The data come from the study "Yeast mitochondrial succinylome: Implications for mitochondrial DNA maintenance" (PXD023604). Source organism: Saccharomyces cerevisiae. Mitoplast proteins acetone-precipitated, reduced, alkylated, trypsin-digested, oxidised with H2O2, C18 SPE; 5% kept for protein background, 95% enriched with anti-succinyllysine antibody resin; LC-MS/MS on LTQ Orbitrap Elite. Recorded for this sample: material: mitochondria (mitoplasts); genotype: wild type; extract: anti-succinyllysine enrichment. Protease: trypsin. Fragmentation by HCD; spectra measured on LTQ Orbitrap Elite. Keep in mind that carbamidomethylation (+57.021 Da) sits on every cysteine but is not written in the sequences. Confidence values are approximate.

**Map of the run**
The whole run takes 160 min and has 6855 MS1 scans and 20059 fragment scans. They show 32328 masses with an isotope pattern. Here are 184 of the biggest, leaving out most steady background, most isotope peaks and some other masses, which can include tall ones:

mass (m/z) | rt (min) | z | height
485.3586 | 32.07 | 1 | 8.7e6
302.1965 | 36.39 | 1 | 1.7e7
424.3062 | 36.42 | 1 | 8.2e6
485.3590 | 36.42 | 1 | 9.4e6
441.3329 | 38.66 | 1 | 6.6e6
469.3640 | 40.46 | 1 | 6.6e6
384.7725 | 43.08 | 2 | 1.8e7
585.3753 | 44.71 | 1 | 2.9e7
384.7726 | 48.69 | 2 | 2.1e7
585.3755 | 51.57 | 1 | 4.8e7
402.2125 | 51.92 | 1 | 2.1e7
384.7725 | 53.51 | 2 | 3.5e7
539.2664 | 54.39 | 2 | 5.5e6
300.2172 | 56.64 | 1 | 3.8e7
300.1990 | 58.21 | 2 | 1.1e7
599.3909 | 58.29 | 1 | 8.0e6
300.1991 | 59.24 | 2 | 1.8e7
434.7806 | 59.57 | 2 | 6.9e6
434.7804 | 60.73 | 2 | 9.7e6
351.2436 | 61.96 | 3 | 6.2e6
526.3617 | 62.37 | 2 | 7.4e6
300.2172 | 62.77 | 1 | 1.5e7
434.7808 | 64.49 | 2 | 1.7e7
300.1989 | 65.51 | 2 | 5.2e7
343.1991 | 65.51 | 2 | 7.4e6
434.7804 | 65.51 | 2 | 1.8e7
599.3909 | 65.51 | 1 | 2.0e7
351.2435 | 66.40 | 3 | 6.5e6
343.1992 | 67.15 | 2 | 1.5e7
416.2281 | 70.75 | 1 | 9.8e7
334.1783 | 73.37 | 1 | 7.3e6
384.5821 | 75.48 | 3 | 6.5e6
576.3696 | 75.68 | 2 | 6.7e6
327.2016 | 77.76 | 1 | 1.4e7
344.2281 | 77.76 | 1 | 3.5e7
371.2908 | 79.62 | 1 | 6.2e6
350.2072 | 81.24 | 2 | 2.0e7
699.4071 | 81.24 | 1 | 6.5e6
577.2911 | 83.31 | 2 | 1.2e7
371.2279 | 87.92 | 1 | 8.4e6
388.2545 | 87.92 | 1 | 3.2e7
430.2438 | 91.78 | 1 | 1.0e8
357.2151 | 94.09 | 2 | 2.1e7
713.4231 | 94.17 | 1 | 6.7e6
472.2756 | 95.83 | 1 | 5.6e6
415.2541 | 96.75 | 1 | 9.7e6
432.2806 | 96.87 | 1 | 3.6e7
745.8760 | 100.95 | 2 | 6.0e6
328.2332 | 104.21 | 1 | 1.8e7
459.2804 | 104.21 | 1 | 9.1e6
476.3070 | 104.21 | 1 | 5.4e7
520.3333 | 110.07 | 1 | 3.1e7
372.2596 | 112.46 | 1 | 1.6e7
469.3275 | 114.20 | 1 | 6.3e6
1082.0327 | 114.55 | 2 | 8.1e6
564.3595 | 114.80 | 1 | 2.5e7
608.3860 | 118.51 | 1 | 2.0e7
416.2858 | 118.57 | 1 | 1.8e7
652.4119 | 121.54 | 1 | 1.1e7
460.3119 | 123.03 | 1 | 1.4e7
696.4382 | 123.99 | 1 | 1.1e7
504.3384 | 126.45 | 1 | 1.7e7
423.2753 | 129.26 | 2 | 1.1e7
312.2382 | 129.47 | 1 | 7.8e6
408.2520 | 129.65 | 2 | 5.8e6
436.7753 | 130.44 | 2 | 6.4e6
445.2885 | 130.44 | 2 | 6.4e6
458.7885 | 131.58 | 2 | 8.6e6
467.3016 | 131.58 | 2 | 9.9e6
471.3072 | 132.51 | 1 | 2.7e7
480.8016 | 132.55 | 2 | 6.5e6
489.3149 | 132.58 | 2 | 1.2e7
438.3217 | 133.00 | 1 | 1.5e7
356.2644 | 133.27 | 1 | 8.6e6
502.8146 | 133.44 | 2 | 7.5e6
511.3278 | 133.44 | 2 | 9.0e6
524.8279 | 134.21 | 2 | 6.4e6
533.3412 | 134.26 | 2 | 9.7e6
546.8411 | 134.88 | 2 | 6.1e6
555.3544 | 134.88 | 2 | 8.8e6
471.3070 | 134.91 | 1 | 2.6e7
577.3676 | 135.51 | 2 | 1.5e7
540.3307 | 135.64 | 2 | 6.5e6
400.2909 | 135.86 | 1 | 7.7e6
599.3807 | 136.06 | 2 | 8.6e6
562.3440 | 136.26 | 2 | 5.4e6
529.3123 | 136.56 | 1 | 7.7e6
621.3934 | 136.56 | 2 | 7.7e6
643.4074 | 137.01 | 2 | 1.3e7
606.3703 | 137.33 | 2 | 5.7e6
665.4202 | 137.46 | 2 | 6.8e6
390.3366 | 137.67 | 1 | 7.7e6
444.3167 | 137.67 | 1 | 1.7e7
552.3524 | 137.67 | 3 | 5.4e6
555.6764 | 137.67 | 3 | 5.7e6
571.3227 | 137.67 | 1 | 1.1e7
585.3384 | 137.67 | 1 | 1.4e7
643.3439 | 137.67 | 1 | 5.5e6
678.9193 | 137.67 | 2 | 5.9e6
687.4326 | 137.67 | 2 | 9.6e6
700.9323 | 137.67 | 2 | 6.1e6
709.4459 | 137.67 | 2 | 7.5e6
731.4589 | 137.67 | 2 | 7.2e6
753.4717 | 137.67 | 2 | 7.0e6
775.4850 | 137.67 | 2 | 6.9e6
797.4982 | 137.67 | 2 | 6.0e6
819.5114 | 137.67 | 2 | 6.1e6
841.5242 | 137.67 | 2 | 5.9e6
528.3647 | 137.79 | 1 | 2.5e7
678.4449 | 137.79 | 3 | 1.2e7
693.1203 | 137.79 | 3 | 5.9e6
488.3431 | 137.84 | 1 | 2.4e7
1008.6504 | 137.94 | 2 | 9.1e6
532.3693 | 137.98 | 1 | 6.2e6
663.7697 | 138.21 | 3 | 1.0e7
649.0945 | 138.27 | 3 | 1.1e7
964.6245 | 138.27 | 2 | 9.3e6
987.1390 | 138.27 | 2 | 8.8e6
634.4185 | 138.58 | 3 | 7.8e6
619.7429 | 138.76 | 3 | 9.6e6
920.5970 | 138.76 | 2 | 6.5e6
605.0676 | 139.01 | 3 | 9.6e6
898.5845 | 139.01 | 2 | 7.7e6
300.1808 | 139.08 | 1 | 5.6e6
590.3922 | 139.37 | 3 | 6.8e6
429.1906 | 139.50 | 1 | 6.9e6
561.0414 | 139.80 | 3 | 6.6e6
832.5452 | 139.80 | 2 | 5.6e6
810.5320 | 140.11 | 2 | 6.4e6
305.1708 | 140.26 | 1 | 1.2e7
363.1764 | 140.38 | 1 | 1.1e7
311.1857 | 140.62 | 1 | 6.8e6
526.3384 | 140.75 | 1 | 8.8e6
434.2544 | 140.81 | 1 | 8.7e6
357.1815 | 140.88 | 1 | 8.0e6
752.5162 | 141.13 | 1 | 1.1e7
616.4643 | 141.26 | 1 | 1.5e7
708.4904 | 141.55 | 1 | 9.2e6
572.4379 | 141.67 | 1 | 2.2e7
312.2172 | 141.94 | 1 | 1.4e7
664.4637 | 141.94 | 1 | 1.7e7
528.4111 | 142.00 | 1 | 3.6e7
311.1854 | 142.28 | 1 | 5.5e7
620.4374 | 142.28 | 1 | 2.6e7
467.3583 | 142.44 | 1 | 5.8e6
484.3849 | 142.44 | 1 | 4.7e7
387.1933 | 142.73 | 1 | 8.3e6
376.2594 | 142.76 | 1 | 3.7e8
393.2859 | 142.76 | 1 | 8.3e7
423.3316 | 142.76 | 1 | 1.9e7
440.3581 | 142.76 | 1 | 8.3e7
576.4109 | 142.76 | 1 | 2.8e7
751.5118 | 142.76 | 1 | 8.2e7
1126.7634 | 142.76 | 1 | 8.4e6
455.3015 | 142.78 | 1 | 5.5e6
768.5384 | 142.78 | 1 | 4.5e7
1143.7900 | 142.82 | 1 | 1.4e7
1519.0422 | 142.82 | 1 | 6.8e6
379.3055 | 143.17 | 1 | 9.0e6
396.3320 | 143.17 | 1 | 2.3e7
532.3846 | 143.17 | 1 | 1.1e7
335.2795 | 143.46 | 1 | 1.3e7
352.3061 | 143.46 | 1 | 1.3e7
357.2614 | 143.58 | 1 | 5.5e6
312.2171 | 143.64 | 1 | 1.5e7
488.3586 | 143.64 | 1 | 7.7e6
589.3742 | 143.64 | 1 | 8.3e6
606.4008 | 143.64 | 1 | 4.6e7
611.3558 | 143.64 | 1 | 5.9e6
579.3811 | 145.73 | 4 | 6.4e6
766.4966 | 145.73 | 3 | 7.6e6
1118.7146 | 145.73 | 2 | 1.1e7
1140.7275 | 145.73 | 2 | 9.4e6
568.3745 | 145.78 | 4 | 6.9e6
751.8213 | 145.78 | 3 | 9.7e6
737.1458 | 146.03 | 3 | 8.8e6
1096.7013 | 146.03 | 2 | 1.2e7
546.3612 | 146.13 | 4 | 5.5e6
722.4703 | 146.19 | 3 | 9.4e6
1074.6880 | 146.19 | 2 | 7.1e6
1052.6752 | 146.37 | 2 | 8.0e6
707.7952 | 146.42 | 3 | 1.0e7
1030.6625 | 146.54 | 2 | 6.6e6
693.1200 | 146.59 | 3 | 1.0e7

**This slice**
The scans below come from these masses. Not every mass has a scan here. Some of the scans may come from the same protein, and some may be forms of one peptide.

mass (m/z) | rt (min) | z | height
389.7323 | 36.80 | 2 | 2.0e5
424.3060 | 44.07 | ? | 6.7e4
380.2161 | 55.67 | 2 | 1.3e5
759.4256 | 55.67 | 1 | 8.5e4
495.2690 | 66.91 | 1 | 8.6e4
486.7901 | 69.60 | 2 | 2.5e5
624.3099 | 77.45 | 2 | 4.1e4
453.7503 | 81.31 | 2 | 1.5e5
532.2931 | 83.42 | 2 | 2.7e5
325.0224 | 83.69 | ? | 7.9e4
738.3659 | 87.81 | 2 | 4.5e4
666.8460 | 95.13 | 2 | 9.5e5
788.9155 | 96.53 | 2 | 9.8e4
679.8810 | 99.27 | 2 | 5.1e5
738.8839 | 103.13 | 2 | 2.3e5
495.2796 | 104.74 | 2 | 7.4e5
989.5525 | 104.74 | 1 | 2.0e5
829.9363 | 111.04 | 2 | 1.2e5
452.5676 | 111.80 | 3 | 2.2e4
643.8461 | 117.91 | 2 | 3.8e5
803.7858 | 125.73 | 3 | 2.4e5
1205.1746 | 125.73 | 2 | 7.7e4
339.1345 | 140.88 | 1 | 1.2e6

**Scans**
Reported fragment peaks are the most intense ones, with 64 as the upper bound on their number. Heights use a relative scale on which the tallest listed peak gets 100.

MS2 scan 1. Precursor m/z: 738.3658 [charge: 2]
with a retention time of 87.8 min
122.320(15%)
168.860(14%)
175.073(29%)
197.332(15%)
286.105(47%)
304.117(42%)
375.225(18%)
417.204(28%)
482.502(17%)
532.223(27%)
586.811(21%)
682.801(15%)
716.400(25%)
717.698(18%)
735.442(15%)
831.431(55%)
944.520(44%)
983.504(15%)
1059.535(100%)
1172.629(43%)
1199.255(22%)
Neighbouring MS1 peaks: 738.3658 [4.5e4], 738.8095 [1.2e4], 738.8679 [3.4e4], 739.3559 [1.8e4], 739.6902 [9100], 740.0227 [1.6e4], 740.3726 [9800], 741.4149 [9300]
Matches:
- SSELDIDQNVK[Succinyl]K (70%)
- SSELDIDQNVKK[Succinyl] (20%)
Fragment ions (first sequence): 375.225 [y2 +K[Succinyl]K], 716.400 [y5 +QNV], 831.431 [y6 +D], 944.520 [y7 +I], 1059.535 [y8 +D], 1172.629 [y9 +L], 586.811 [y9++], 175.073 [b2 +SS], 304.117 [b3 +E], 417.204 [b4 +L], 532.223 [b5 +D], 286.105 [b3-H2O]

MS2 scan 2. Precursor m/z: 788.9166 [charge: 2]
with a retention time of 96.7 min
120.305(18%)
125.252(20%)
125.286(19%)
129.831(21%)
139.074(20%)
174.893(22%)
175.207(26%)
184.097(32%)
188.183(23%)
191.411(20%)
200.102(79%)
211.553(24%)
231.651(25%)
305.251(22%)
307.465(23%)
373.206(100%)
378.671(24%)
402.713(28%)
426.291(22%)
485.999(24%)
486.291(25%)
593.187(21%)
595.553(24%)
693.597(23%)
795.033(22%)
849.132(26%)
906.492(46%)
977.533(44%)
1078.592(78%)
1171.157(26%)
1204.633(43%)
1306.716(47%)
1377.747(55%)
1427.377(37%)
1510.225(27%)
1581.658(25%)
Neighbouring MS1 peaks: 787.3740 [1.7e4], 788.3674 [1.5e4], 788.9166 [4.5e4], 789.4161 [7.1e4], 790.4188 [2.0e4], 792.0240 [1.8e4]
Matches:
- AQAK[Succinyl]TASGLYLPEK (90%)
Fragment ions: 373.206 [y3 +PEK], 486.291 [y4 +L], 906.492 [y8], 977.533 [y9 +A], 1078.592 [y10 +T], 1377.747 [y12 +AK[Succinyl]], 200.102 [b2 +AQ], 1204.633 [b11]

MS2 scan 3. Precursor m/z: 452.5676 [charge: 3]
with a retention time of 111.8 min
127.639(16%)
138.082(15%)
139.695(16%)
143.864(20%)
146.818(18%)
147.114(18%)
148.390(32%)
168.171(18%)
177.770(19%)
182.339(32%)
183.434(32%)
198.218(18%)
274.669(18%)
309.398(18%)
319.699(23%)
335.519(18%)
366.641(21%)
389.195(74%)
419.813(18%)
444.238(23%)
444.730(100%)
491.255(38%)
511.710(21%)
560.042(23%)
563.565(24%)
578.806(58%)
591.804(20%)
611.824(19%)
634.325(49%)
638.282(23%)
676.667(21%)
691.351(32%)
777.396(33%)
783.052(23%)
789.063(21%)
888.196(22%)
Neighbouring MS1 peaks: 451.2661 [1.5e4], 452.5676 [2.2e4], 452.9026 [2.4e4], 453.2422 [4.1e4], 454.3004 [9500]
Matches: no confident match

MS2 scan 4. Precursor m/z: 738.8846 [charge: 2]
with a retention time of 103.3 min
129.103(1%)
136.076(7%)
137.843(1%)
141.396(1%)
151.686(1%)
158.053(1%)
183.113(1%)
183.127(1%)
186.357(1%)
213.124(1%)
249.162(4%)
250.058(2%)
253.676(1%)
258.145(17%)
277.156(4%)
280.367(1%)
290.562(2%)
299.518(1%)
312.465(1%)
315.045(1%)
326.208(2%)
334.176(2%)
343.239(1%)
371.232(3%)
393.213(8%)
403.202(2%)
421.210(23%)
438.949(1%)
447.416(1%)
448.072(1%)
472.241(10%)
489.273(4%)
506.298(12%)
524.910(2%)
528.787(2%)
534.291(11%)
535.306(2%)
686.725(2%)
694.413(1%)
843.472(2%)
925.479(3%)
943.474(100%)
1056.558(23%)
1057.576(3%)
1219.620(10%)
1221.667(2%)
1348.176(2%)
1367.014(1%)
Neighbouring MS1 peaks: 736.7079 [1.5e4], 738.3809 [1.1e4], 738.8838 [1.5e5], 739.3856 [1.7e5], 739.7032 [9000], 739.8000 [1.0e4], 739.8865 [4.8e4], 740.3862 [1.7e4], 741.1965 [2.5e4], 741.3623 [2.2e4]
Matches:
- SGLYLPEK[Succinyl]NVEK (40%)
Fragment ions: 489.273 [y4], 943.474 [y7 +PEK[Succinyl]], 472.241 [y7++], 1056.558 [y8 +L], 528.787 [y8++], 1219.620 [y9 +Y], 258.145 [b3 +SGL], 421.210 [b4 +Y], 534.291 [b5 +L], 129.103 [y1-H2O], 403.202 [b4-H2O], 393.213 [a4], 506.298 [a5], 249.162 [int. LY-CO], 277.156 [int. LY], 334.176 [int. GLY], 136.076 [imm(Y)]

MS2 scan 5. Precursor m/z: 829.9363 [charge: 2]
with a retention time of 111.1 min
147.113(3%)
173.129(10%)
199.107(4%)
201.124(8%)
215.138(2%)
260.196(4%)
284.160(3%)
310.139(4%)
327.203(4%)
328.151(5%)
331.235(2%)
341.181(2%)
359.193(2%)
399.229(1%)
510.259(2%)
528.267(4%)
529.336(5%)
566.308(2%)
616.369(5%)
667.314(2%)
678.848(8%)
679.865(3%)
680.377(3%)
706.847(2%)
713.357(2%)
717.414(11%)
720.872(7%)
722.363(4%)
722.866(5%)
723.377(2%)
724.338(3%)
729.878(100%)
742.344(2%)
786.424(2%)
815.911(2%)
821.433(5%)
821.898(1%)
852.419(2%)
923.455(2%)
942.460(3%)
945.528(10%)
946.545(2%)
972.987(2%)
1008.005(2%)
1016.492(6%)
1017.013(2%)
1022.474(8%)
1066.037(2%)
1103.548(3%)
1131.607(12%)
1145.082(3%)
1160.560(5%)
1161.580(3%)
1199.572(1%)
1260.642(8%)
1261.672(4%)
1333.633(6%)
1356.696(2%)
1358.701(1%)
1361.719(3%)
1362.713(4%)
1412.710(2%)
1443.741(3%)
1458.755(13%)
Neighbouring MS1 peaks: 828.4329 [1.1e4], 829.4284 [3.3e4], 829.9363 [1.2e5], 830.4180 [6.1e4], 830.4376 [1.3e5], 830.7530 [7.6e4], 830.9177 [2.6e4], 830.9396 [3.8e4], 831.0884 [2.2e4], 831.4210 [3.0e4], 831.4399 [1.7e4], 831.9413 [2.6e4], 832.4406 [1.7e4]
Matches:
- SLPTEWK[Succinyl]TSPTAIK (99%)
Fragment ions: 147.113 [y1 +K], 260.196 [y2 +I], 331.235 [y3 +A], 529.336 [y5 +PT], 616.369 [y6 +S], 717.414 [y7 +T], 945.528 [y8 +K[Succinyl]], 1131.607 [y9 +W], 566.308 [y9++], 1260.642 [y10 +E], 1458.755 [y12 +PT], 729.878 [y12++], 786.424 [y13++ +L], 201.124 [b2 +SL], 399.229 [b4 +PT], 528.267 [b5 +E], 942.460 [b7 +WK[Succinyl]], 720.872 [y12-H2O++], 510.259 [b5-H2O], 173.129 [a2], 821.433 [p-NH3++], 199.107 [int. PT], 310.139 [int. PTE-H2O], 328.151 [int. PTE], 742.344 [int. PTEWK[Succinyl]]

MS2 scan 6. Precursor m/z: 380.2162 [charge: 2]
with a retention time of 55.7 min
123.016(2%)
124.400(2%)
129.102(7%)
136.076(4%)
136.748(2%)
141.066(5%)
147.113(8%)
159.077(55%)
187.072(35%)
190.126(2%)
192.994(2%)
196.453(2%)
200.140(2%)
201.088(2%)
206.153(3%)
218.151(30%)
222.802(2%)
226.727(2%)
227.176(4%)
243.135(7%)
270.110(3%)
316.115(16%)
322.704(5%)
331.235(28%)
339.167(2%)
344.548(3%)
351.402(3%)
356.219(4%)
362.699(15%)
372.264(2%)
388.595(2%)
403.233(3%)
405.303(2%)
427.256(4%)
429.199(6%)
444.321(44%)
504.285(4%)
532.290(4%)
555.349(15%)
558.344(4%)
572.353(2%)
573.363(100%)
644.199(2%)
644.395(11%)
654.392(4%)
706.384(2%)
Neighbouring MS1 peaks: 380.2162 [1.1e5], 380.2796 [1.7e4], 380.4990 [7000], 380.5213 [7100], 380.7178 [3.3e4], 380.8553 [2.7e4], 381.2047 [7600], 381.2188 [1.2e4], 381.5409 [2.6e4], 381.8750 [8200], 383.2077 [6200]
Matches:
- DAEILAK (99%)
Fragment ions: 147.113 [y1 +K], 218.151 [y2 +A], 331.235 [y3 +L], 444.321 [y4 +I], 573.363 [y5 +E], 644.395 [y6 +A], 322.704 [y6++], 187.072 [b2 +DA], 316.115 [b3 +E], 429.199 [b4 +I], 129.102 [y1-H2O], 200.140 [y2-H2O], 555.349 [y5-H2O], 159.077 [a2], 201.088 [int. AE], 227.176 [int. IL], 243.135 [int. EI], 356.219 [int. EIL], 427.256 [int. AEIL]

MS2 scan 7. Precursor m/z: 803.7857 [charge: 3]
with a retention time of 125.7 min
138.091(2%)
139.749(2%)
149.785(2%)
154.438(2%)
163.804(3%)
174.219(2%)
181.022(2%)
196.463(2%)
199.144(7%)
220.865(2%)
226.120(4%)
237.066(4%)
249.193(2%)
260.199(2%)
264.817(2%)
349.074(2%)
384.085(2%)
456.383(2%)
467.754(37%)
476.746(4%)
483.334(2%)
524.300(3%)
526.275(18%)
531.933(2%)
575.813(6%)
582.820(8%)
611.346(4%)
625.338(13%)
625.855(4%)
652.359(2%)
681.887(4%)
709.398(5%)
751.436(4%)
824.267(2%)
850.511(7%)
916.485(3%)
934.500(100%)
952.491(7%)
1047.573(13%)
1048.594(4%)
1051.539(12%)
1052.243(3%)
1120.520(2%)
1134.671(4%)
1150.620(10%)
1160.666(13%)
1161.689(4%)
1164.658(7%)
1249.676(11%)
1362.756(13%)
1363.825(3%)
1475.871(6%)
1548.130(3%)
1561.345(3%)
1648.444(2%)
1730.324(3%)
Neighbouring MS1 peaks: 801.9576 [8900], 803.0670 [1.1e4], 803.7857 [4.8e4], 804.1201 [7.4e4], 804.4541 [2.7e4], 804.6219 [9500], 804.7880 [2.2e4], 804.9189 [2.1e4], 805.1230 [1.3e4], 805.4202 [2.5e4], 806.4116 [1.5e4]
Matches:
- VVPQVK[Succinyl]VGDQVLIPQFGGSTIK (90%)
Fragment ions: 260.199 [y2 +IK], 709.398 [y7], 934.500 [y9 +PQ], 467.754 [y9++], 1047.573 [y10 +I], 524.300 [y10++], 1160.666 [y11 +L], 199.144 [b2 +VV], 751.436 [b6], 850.511 [b7 +V], 1150.620 [b10 +GDQ], 575.813 [b10++], 1249.676 [b11 +V], 625.338 [b11++], 1362.756 [b12 +L], 681.887 [b12++], 1475.871 [b13 +I], 916.485 [y9-H2O], 226.120 [int. PQ]

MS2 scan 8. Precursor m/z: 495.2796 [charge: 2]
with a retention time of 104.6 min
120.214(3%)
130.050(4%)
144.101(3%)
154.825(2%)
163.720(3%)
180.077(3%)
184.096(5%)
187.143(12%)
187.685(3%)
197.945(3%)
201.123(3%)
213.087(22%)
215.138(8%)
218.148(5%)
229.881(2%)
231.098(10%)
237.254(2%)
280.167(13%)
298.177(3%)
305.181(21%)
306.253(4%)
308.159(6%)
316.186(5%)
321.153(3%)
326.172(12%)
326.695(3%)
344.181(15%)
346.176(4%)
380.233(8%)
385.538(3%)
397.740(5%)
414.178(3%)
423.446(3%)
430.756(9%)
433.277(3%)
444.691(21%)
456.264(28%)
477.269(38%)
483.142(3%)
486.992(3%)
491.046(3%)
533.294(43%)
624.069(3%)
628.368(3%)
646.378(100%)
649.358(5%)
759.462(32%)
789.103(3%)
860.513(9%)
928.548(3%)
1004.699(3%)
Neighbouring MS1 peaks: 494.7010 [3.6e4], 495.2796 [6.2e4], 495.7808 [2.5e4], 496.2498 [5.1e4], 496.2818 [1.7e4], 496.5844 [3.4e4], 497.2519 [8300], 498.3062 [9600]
Matches:
- [Acetyl]-STLLK[Succinyl]SAK (99%)
Fragment ions: 218.148 [y2 +AK], 305.181 [y3 +S], 533.294 [y4 +K[Succinyl]], 646.378 [y5 +L], 759.462 [y6 +L], 380.233 [y6++], 860.513 [y7 +T], 430.756 [y7++], 130.050 [b1 +[Acetyl]-S], 231.098 [b2 +T], 344.181 [b3 +L], 201.123 [y2-NH3], 628.368 [y5-H2O], 213.087 [b2-H2O], 326.172 [b3-H2O], 316.186 [a3], 187.143 [int. TL-CO], 215.138 [int. TL]

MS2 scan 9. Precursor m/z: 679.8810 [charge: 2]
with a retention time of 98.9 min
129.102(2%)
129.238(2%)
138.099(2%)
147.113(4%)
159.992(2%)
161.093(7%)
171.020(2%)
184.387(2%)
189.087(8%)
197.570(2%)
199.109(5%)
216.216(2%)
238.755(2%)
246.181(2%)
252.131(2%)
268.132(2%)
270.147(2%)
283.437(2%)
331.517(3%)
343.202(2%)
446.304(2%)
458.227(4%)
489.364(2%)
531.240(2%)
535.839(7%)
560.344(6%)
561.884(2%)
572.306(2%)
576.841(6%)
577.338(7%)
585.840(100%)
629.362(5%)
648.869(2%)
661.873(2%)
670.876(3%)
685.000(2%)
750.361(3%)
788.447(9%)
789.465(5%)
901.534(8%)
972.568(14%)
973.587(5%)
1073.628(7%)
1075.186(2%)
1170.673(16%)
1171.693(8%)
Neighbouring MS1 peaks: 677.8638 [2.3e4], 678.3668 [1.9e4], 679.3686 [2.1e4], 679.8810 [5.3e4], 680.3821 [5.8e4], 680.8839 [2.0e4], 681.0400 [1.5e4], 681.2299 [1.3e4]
Matches:
- TSPTAIK[Succinyl]NSIVK (99%)
Fragment ions: 147.113 [y1 +K], 246.181 [y2 +V], 446.304 [y4 +SI], 560.344 [y5 +N], 788.447 [y6 +K[Succinyl]], 901.534 [y7 +I], 972.568 [y8 +A], 1073.628 [y9 +T], 1170.673 [y10 +P], 585.840 [y10++], 629.362 [y11++ +S], 189.087 [b2 +TS], 458.227 [b5 +PTA], 129.102 [y1-H2O], 576.841 [y10-H2O++], 577.338 [y10-NH3++], 268.132 [b3-H2O], 161.093 [a2], 670.876 [p-H2O++], 199.109 [int. PT], 270.147 [int. PTA]

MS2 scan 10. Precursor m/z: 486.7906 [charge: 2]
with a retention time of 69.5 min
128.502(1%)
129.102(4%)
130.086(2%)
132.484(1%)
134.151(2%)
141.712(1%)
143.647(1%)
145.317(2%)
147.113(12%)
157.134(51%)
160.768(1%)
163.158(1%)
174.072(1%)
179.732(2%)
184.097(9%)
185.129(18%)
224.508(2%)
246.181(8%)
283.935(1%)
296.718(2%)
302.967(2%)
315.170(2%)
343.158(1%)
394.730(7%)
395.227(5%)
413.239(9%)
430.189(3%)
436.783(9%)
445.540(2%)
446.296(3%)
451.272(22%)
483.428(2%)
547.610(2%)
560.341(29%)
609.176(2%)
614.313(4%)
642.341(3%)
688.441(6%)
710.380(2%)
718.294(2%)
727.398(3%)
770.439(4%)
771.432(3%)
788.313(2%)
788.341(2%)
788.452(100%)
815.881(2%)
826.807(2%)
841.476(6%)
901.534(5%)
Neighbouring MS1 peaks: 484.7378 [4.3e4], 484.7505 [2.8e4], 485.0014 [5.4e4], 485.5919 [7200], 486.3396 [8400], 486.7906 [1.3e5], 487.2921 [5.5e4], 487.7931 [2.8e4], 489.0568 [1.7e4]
Compared with scan 9, the neutral mass is about 386.18 Da lighter. The peaks in common include that scan's y1, y2, y4, y5, y6 and y7.
Matches:
- AIK[Succinyl]NSIVK (90%)
Fragment ions: 147.113 [y1 +K], 246.181 [y2 +V], 446.296 [y4 +SI], 560.341 [y5 +N], 788.452 [y6 +K[Succinyl]], 394.730 [y6++], 901.534 [y7 +I], 451.272 [y7++], 185.129 [b2 +AI], 413.239 [b3 +K[Succinyl]], 614.313 [b5 +NS], 727.398 [b6 +I], 129.102 [y1-H2O], 130.086 [y1-NH3], 770.439 [y6-H2O], 395.227 [b3-H2O], 157.134 [a2]

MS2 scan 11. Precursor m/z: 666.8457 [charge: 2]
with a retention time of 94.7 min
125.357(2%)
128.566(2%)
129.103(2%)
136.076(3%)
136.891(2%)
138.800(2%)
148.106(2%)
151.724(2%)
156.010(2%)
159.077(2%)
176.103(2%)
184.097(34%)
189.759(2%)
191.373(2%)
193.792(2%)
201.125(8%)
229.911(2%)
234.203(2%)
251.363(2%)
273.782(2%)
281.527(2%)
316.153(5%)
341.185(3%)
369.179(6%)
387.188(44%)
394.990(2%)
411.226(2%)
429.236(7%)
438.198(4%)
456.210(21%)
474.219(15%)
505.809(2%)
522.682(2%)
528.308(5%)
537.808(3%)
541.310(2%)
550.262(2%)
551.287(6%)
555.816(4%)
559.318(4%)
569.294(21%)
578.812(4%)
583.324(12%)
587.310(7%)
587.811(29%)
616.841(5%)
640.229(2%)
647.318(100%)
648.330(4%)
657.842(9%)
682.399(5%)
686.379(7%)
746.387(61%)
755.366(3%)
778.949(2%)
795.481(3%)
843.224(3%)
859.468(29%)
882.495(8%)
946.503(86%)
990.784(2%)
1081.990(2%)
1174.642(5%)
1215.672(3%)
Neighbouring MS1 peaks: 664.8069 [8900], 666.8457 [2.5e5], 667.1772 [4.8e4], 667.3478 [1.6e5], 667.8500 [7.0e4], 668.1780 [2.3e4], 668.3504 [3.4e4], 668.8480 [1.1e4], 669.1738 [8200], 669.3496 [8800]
Matches:
- SAK[Succinyl]SIVPLM[Oxidation]DR (99%)
Fragment ions: 550.262 [y4], 647.318 [y5 +P], 746.387 [y6 +V], 859.468 [y7 +I], 946.503 [y8 +S], 587.811 [y9++ +K[Succinyl]], 159.077 [b2 +SA], 387.188 [b3 +K[Succinyl]], 474.219 [b4 +S], 587.310 [b5 +I], 686.379 [b6 +V], 583.324 [y5-CH4SO], 555.816 [y9-CH4SO++], 369.179 [b3-H2O], 456.210 [b4-H2O], 569.294 [b5-H2O], 657.842 [p-H2O++], 201.125 [int. SI], 316.153 [int. K[Succinyl]S], 411.226 [int. K[Succinyl]SI-H2O], 429.236 [int. K[Succinyl]SI]

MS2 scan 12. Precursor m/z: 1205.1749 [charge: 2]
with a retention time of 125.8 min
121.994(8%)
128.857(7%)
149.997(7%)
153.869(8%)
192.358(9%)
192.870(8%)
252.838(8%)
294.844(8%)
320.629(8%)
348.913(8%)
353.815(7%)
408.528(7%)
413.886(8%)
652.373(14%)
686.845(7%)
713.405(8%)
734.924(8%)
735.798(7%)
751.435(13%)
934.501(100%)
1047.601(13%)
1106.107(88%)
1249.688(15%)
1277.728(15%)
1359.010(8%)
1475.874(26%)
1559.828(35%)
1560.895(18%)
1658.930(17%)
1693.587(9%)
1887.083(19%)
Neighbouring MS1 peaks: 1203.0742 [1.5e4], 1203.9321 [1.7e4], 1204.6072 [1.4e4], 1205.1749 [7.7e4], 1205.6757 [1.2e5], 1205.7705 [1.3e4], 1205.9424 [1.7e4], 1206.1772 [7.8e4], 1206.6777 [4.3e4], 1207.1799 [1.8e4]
Same neutral mass as scan 7, in a different charge state and at about the same time. Shared peaks include that scan's b6, b11, b13 and y9.
Matches:
- VVPQVK[Succinyl]VGDQVLIPQFGGSTIK (90%)
Fragment ions: 934.501 [y9], 1047.601 [y10 +I], 1559.828 [y15], 1658.930 [y16 +V], 1106.107 [y20++], 751.435 [b6], 1249.688 [b11], 1475.874 [b13 +LI], 652.373 [int. PQVK[Succinyl]V]

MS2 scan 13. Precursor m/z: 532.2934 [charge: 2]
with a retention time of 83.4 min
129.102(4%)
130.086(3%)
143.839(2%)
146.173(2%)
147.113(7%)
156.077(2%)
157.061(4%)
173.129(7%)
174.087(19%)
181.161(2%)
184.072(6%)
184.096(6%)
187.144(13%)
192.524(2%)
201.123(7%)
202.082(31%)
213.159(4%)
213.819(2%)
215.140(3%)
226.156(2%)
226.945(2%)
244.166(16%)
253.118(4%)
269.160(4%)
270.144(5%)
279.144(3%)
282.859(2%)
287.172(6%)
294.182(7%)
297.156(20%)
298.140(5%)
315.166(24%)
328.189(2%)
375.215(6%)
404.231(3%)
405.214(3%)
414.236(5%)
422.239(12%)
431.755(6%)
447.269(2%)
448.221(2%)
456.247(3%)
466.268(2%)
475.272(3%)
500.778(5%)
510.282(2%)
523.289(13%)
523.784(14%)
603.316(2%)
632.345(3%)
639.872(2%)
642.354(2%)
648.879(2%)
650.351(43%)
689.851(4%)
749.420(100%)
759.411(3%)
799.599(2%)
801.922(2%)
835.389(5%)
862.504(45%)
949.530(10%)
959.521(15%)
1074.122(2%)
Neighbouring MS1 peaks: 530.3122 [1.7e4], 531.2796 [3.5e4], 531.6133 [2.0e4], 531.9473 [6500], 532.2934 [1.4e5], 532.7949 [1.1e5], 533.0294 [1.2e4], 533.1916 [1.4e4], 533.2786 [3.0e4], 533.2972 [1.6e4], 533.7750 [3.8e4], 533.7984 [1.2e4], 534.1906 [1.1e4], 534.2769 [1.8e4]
Matches:
- NSIVK[Succinyl]QFK (99%)
Fragment ions: 147.113 [y1 +K], 294.182 [y2 +F], 422.239 [y3 +Q], 650.351 [y4 +K[Succinyl]], 749.420 [y5 +V], 375.215 [y5++], 862.504 [y6 +I], 431.755 [y6++], 949.530 [y7 +S], 475.272 [y7++], 202.082 [b2 +NS], 315.166 [b3 +I], 414.236 [b4 +V], 129.102 [y1-H2O], 130.086 [y1-NH3], 404.231 [y3-H2O], 405.214 [y3-NH3], 632.345 [y4-H2O], 466.268 [y7-H2O++], 184.072 [b2-H2O], 297.156 [b3-H2O], 298.140 [b3-NH3], 174.087 [a2], 287.172 [a3], 523.289 [p-H2O++], 523.784 [p-NH3++], 173.129 [int. SI-CO], 201.123 [int. SI], 213.159 [int. IV], 328.189 [int. VK[Succinyl]], 456.247 [int. VK[Succinyl]Q], 603.316 [int. VK[Succinyl]QF]

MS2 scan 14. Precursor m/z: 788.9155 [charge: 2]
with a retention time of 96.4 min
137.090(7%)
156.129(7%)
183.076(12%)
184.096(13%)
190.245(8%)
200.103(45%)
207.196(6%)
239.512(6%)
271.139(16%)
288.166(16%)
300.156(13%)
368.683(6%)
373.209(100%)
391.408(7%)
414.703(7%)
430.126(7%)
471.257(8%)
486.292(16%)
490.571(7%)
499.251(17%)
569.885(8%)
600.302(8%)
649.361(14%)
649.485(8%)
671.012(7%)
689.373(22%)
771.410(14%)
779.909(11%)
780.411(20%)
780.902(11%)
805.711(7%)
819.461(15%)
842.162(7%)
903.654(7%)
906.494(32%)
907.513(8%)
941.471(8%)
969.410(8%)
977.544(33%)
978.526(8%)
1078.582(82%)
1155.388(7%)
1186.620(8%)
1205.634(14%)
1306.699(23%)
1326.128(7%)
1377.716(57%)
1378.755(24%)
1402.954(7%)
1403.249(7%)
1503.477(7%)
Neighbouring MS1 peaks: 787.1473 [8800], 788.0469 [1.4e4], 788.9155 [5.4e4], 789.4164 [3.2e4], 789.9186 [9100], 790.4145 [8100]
The same precursor as scan 2 and at about the same time. Shared peaks include that scan's b2, y3, y4, y8, y9 and y10.
Matches:
- AQAK[Succinyl]TASGLYLPEK (99%)
Fragment ions: 373.209 [y3 +PEK], 486.292 [y4 +L], 649.361 [y5 +Y], 819.461 [y7 +GL], 906.494 [y8 +S], 977.544 [y9 +A], 1078.582 [y10 +T], 1306.699 [y11 +K[Succinyl]], 1377.716 [y12 +A], 689.373 [y12++], 200.103 [b2 +AQ], 271.139 [b3 +A], 499.251 [b4 +K[Succinyl]], 600.302 [b5 +T], 183.076 [b2-NH3], 1186.620 [b11-H2O], 471.257 [a4], 779.909 [p-H2O++], 780.411 [p-NH3++], 300.156 [int. AK[Succinyl]]

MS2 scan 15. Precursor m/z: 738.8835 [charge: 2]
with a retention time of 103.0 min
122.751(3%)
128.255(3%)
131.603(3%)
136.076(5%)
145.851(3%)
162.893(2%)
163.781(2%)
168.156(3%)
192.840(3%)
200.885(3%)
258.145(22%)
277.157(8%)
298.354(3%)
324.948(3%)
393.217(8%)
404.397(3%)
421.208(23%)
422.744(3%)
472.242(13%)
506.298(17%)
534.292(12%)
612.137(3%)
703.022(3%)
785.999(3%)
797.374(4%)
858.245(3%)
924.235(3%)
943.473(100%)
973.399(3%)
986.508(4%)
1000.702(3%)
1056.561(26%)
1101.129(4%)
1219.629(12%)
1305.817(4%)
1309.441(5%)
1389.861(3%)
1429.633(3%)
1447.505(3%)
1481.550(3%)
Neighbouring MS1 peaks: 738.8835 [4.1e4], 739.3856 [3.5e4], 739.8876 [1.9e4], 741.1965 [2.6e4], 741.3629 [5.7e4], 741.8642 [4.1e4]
Matches:
- SGLYLPEKNVEK[Succinyl] (30%)
- SGLYLPEK[Succinyl]NVEK (5%)
Fragment ions (first sequence): 943.473 [y7], 472.242 [y7++], 1056.561 [y8 +L], 1219.629 [y9 +Y], 258.145 [b3 +SGL], 421.208 [b4 +Y], 534.292 [b5 +L], 393.217 [a4], 506.298 [a5], 277.157 [int. LY], 136.076 [imm(Y)]

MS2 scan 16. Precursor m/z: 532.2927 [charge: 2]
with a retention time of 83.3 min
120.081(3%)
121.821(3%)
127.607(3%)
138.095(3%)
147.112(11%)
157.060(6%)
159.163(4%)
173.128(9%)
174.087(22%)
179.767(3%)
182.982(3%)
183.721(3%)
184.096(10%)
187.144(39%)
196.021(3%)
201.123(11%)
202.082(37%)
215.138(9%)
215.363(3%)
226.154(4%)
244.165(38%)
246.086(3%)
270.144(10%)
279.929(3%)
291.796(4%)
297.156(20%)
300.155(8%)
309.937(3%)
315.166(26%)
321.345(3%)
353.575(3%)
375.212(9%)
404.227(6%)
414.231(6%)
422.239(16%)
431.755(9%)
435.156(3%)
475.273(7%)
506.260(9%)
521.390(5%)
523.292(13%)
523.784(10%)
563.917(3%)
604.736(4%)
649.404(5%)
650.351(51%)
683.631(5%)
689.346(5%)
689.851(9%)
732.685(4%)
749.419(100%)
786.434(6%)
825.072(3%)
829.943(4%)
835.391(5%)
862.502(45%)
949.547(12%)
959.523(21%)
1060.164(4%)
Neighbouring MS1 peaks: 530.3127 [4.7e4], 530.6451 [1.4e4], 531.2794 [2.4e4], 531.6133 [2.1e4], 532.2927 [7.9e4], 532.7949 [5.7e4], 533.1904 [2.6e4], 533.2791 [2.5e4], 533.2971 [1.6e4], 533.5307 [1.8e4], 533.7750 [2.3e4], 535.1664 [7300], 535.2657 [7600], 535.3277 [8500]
Same precursor as scan 13 and at about the same time. Shared peaks include scan 13's y1, y3, y4, y5, y5++, y6, y6++ and y7++.
Matches:
- NSIVK[Succinyl]QFK (99%)
Fragment ions: 147.112 [y1 +K], 422.239 [y3 +QF], 650.351 [y4 +K[Succinyl]], 749.419 [y5 +V], 375.212 [y5++], 862.502 [y6 +I], 431.755 [y6++], 475.273 [y7++ +S], 202.082 [b2 +NS], 315.166 [b3 +I], 414.231 [b4 +V], 404.227 [y3-H2O], 297.156 [b3-H2O], 174.087 [a2], 523.292 [p-H2O++], 523.784 [p-NH3++], 173.128 [int. SI-CO], 201.123 [int. SI], 120.081 [imm(F)]

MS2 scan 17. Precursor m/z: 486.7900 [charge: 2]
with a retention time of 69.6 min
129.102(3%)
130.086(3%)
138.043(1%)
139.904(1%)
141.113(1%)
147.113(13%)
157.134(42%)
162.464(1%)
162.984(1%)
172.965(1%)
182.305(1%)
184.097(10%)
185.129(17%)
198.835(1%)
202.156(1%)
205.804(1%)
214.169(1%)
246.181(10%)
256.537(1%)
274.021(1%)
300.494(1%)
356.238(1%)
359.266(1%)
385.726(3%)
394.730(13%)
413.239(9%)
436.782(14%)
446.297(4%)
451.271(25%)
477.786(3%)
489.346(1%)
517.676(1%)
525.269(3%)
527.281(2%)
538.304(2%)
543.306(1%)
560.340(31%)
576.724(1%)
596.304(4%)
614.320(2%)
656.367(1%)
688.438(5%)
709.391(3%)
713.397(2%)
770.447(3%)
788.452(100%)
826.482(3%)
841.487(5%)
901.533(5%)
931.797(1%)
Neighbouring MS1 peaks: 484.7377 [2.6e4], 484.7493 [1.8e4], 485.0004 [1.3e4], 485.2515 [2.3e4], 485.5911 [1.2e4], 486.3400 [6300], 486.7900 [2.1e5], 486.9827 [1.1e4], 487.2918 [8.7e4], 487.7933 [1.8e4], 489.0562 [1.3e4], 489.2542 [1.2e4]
Same precursor as scan 10 and at about the same time. Recurring here: scan 10's y1, y2, y4, y5, y6, y6++, y7 and y7++.
Matches:
- AIK[Succinyl]NSIVK (90%)
Fragment ions: 147.113 [y1 +K], 246.181 [y2 +V], 359.266 [y3 +I], 446.297 [y4 +S], 560.340 [y5 +N], 788.452 [y6 +K[Succinyl]], 394.730 [y6++], 901.533 [y7 +I], 451.271 [y7++], 185.129 [b2 +AI], 413.239 [b3 +K[Succinyl]], 527.281 [b4 +N], 614.320 [b5 +S], 129.102 [y1-H2O], 130.086 [y1-NH3], 770.447 [y6-H2O], 385.726 [y6-H2O++], 596.304 [b5-H2O], 709.391 [b6-H2O], 157.134 [a2], 477.786 [p-H2O++]

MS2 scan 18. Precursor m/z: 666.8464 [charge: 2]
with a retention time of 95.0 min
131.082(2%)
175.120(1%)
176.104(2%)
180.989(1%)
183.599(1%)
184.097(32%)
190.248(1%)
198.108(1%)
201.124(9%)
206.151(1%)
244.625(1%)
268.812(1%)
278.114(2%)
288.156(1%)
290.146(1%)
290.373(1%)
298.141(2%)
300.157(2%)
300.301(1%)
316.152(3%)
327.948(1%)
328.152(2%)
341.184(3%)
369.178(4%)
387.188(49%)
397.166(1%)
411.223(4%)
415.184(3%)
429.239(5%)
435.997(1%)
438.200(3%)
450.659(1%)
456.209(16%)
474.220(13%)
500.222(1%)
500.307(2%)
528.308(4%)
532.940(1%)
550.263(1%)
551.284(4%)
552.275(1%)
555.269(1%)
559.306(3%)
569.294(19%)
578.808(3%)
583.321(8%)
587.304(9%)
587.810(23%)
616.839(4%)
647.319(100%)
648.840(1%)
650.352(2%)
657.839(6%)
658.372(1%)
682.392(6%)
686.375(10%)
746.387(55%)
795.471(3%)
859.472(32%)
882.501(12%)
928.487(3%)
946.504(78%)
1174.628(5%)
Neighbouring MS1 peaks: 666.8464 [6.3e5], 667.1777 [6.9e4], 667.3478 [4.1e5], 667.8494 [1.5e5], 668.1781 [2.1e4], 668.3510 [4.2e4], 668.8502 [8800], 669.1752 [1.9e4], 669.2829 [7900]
Same precursor as scan 11 and at about the same time. The peaks in common include scan 11's b5, b6, y4, y5, y6, y7, y8 and y9++.
Matches:
- SAK[Succinyl]SIVPLM[Oxidation]DR (99%)
Fragment ions: 175.120 [y1 +R], 290.146 [y2 +D], 550.263 [y4 +LM[Oxidation]], 647.319 [y5 +P], 746.387 [y6 +V], 859.472 [y7 +I], 946.504 [y8 +S], 587.810 [y9++ +K[Succinyl]], 387.188 [b3 +SAK[Succinyl]], 474.220 [b4 +S], 587.304 [b5 +I], 686.375 [b6 +V], 583.321 [y5-CH4SO], 682.392 [y6-CH4SO], 795.471 [y7-CH4SO], 882.501 [y8-CH4SO], 928.487 [y8-H2O], 578.808 [y9-H2O++], 369.178 [b3-H2O], 456.209 [b4-H2O], 569.294 [b5-H2O], 131.082 [a2], 559.306 [a5], 657.839 [p-H2O++], 201.124 [int. SI], 288.156 [int. K[Succinyl]S-CO], 298.141 [int. K[Succinyl]S-H2O], 300.157 [int. AK[Succinyl]], 316.152 [int. K[Succinyl]S]

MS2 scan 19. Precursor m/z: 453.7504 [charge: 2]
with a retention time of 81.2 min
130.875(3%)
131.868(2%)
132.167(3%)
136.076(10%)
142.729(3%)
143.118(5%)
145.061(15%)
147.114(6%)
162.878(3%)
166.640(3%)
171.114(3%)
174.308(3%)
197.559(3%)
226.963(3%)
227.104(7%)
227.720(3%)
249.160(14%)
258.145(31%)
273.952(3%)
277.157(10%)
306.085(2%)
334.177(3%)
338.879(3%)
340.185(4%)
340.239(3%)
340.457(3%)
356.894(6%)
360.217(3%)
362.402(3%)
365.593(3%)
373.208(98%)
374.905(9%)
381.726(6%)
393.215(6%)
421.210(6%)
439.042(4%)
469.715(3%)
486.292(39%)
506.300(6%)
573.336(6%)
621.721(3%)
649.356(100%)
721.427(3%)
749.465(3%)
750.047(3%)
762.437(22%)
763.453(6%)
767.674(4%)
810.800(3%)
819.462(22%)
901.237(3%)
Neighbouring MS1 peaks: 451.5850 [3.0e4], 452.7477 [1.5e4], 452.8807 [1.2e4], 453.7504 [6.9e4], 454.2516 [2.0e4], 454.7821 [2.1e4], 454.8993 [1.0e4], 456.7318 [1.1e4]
Against scan 14, the neutral mass is about 670.33 Da lighter. The peaks in common include scan 14's y3, y4, y5 and y7.
Matches:
- SGLYLPEK (99%)
Fragment ions: 147.114 [y1 +K], 373.208 [y3 +PE], 486.292 [y4 +L], 649.356 [y5 +Y], 762.437 [y6 +L], 381.726 [y6++], 819.462 [y7 +G], 145.061 [b2 +SG], 258.145 [b3 +L], 421.210 [b4 +Y], 393.215 [a4], 143.118 [int. GL-CO], 171.114 [int. GL], 227.104 [int. PE], 249.160 [int. LY-CO], 277.157 [int. LY], 334.177 [int. GLY], 340.185 [int. LPE], 136.076 [imm(Y)]

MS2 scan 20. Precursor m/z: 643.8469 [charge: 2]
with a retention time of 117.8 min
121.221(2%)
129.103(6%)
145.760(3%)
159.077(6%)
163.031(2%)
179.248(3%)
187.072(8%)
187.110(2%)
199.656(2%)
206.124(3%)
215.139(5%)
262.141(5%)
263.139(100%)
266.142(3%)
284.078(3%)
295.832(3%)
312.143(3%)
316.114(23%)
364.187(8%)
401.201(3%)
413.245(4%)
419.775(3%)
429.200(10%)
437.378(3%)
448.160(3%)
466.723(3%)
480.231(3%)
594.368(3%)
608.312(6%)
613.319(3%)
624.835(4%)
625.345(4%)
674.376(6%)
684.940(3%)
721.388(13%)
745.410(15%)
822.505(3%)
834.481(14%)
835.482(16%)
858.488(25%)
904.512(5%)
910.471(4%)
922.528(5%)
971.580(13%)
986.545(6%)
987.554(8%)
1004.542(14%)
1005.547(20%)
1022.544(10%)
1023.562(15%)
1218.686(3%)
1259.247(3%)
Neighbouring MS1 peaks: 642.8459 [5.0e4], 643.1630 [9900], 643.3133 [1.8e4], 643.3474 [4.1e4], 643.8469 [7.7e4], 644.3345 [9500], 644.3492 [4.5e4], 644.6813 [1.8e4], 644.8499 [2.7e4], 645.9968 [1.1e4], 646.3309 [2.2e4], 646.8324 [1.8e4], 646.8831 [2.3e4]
Relative to scan 6, this peptide measures about 527.26 Da heavier. The peaks in common include scan 6's b2, b3 and b4. Shifted by that mass: scan 6's y1 to 674.376 (y5 here), y2 to 745.410 (y6 here), y3 to 858.488 (y7 here), y4 to 971.580 (y8 here).
Matches:
- DAEILAK[Succinyl]IAKD (98%)
Fragment ions: 262.141 [y2 +KD], 674.376 [y5 +K[Succinyl]IA], 745.410 [y6 +A], 858.488 [y7 +L], 971.580 [y8 +I], 187.072 [b2 +DA], 316.114 [b3 +E], 429.200 [b4 +I], 613.319 [b6 +LA], 159.077 [a2], 401.201 [a4]

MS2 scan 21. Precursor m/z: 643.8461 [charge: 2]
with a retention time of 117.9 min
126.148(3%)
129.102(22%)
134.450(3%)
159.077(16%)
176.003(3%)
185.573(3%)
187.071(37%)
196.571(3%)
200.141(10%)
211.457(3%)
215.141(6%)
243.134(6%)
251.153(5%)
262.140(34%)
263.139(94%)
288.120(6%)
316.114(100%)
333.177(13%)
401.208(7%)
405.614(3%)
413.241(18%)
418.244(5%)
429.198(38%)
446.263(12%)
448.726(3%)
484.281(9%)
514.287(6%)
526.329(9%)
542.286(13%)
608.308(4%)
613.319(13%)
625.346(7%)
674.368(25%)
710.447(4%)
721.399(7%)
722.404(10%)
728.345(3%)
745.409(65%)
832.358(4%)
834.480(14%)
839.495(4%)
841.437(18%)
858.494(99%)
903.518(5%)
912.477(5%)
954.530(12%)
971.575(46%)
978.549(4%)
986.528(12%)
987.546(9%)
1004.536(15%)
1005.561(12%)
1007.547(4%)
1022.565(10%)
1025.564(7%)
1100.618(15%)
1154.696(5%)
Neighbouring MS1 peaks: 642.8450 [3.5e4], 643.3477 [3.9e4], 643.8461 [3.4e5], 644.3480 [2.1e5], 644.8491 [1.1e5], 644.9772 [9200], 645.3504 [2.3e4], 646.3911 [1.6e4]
Same precursor as scan 20 and at about the same time. The peaks in common include that scan's b3, b4, b6, y2, y5, y6, y7 and y8.
Matches:
- DAEILAK[Succinyl]IAKD (99%)
Fragment ions: 262.140 [y2 +KD], 333.177 [y3 +A], 446.263 [y4 +I], 674.368 [y5 +K[Succinyl]], 745.409 [y6 +A], 858.494 [y7 +L], 971.575 [y8 +I], 1100.618 [y9 +E], 187.071 [b2 +DA], 316.114 [b3 +E], 429.198 [b4 +I], 542.286 [b5 +L], 613.319 [b6 +A], 841.437 [b7 +K[Succinyl]], 1007.547 [b9-H2O], 159.077 [a2], 288.120 [a3], 514.287 [a5], 200.141 [int. AK], 215.141 [int. EI-CO], 243.134 [int. EI], 413.241 [int. LAK[Succinyl]]

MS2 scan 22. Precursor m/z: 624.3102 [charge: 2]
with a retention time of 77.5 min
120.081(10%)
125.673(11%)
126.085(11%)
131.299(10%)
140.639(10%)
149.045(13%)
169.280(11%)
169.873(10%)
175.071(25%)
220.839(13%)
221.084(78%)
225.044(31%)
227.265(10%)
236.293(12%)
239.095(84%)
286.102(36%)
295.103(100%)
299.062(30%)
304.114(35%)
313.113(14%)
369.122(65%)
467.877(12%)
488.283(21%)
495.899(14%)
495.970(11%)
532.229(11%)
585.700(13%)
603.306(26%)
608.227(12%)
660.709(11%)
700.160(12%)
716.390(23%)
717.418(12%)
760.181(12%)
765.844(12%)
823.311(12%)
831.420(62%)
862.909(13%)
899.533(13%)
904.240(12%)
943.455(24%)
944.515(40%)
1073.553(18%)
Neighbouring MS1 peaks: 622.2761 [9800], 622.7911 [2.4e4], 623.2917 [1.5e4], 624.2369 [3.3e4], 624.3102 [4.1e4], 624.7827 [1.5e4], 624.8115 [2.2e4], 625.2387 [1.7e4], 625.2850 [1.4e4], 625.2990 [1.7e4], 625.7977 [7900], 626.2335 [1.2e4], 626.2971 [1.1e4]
Matches:
- SSELDIDQNVK (99%)
Fragment ions: 488.283 [y4], 603.306 [y5 +D], 716.390 [y6 +I], 831.420 [y7 +D], 944.515 [y8 +L], 1073.553 [y9 +E], 175.071 [b2 +SS], 304.114 [b3 +E], 532.229 [b5 +LD], 286.102 [b3-H2O]

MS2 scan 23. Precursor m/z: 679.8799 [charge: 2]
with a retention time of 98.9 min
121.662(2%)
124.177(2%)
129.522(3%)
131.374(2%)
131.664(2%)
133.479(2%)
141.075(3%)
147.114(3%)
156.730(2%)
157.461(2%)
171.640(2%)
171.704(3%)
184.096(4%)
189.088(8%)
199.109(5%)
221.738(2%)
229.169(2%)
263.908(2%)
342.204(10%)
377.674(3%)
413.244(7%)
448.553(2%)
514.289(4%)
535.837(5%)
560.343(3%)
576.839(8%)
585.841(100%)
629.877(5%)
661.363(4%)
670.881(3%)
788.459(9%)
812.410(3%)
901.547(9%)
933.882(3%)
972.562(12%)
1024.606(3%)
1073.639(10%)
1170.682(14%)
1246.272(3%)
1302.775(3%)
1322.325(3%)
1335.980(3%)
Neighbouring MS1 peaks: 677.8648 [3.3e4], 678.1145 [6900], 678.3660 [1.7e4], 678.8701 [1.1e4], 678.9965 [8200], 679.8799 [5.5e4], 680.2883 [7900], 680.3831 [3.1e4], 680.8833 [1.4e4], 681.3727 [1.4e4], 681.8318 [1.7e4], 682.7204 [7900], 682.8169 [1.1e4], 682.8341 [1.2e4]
Same precursor as scan 9 and at about the same time. Shared peaks include that scan's y1, y5, y6, y7, y8, y9, y10 and y10++.
Matches:
- TSPTAIK[Succinyl]NSIVK (98%)
Fragment ions: 147.114 [y1 +K], 560.343 [y5], 788.459 [y6 +K[Succinyl]], 901.547 [y7 +I], 972.562 [y8 +A], 1073.639 [y9 +T], 1170.682 [y10 +P], 585.841 [y10++], 189.088 [b2 +TS], 576.839 [y10-H2O++], 670.881 [p-H2O++], 199.109 [int. PT], 342.204 [int. IK[Succinyl]], 413.244 [int. AIK[Succinyl]], 514.289 [int. TAIK[Succinyl]]

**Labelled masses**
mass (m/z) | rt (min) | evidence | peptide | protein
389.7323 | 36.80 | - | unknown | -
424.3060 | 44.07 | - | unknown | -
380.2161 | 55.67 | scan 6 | DAEILAK | HSP10
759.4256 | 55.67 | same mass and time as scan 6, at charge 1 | DAEILAK | HSP10
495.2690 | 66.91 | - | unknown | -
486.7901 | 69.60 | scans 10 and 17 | AIK[Succinyl]NSIVK | AIM41
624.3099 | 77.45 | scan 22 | SSELDIDQNVK | AIM41
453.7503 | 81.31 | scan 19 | SGLYLPEK | HSP10
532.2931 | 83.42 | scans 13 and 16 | NSIVK[Succinyl]QFK | AIM41
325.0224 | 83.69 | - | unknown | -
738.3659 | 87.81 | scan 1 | SSELDIDQNVK[Succinyl]K (site uncertain) | AIM41
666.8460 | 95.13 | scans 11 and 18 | SAK[Succinyl]SIVPLM[Oxidation]DR | HSP10
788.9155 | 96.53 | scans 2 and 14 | AQAK[Succinyl]TASGLYLPEK | HSP10
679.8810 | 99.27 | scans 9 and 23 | TSPTAIK[Succinyl]NSIVK | AIM41
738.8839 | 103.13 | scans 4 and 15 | SGLYLPEK[Succinyl]NVEK (only a guess) | HSP10, if the peptide is right
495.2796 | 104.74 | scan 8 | [Acetyl]-STLLK[Succinyl]SAK | HSP10
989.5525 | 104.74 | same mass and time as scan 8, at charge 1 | [Acetyl]-STLLK[Succinyl]SAK | HSP10
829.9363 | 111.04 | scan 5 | SLPTEWK[Succinyl]TSPTAIK | AIM41
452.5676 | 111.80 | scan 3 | unknown | -
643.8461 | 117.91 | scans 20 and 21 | DAEILAK[Succinyl]IAKD | HSP10
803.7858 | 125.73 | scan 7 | VVPQVK[Succinyl]VGDQVLIPQFGGSTIK | HSP10
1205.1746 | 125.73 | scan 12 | VVPQVK[Succinyl]VGDQVLIPQFGGSTIK | HSP10
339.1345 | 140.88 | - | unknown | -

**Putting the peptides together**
- Scans 1, 5, 9, 10, 13, 16, 17, 22 and 23: 6 peptides of Altered inheritance of mitochondria protein 41, mitochondrial (AIM41, Q12032). These scans cover residues 122-133 and 160-181 of its 185 residues.
- Scans 2, 6, 7, 8, 11, 12, 14, 18, 19, 20 and 21: 7 peptides of 10 kDa heat shock protein, mitochondrial (HSP10, P38910). These scans cover residues 2-17, 25-38, 63-84 and 96-106 of its 106 residues. Scans 4 and 15 may belong here too.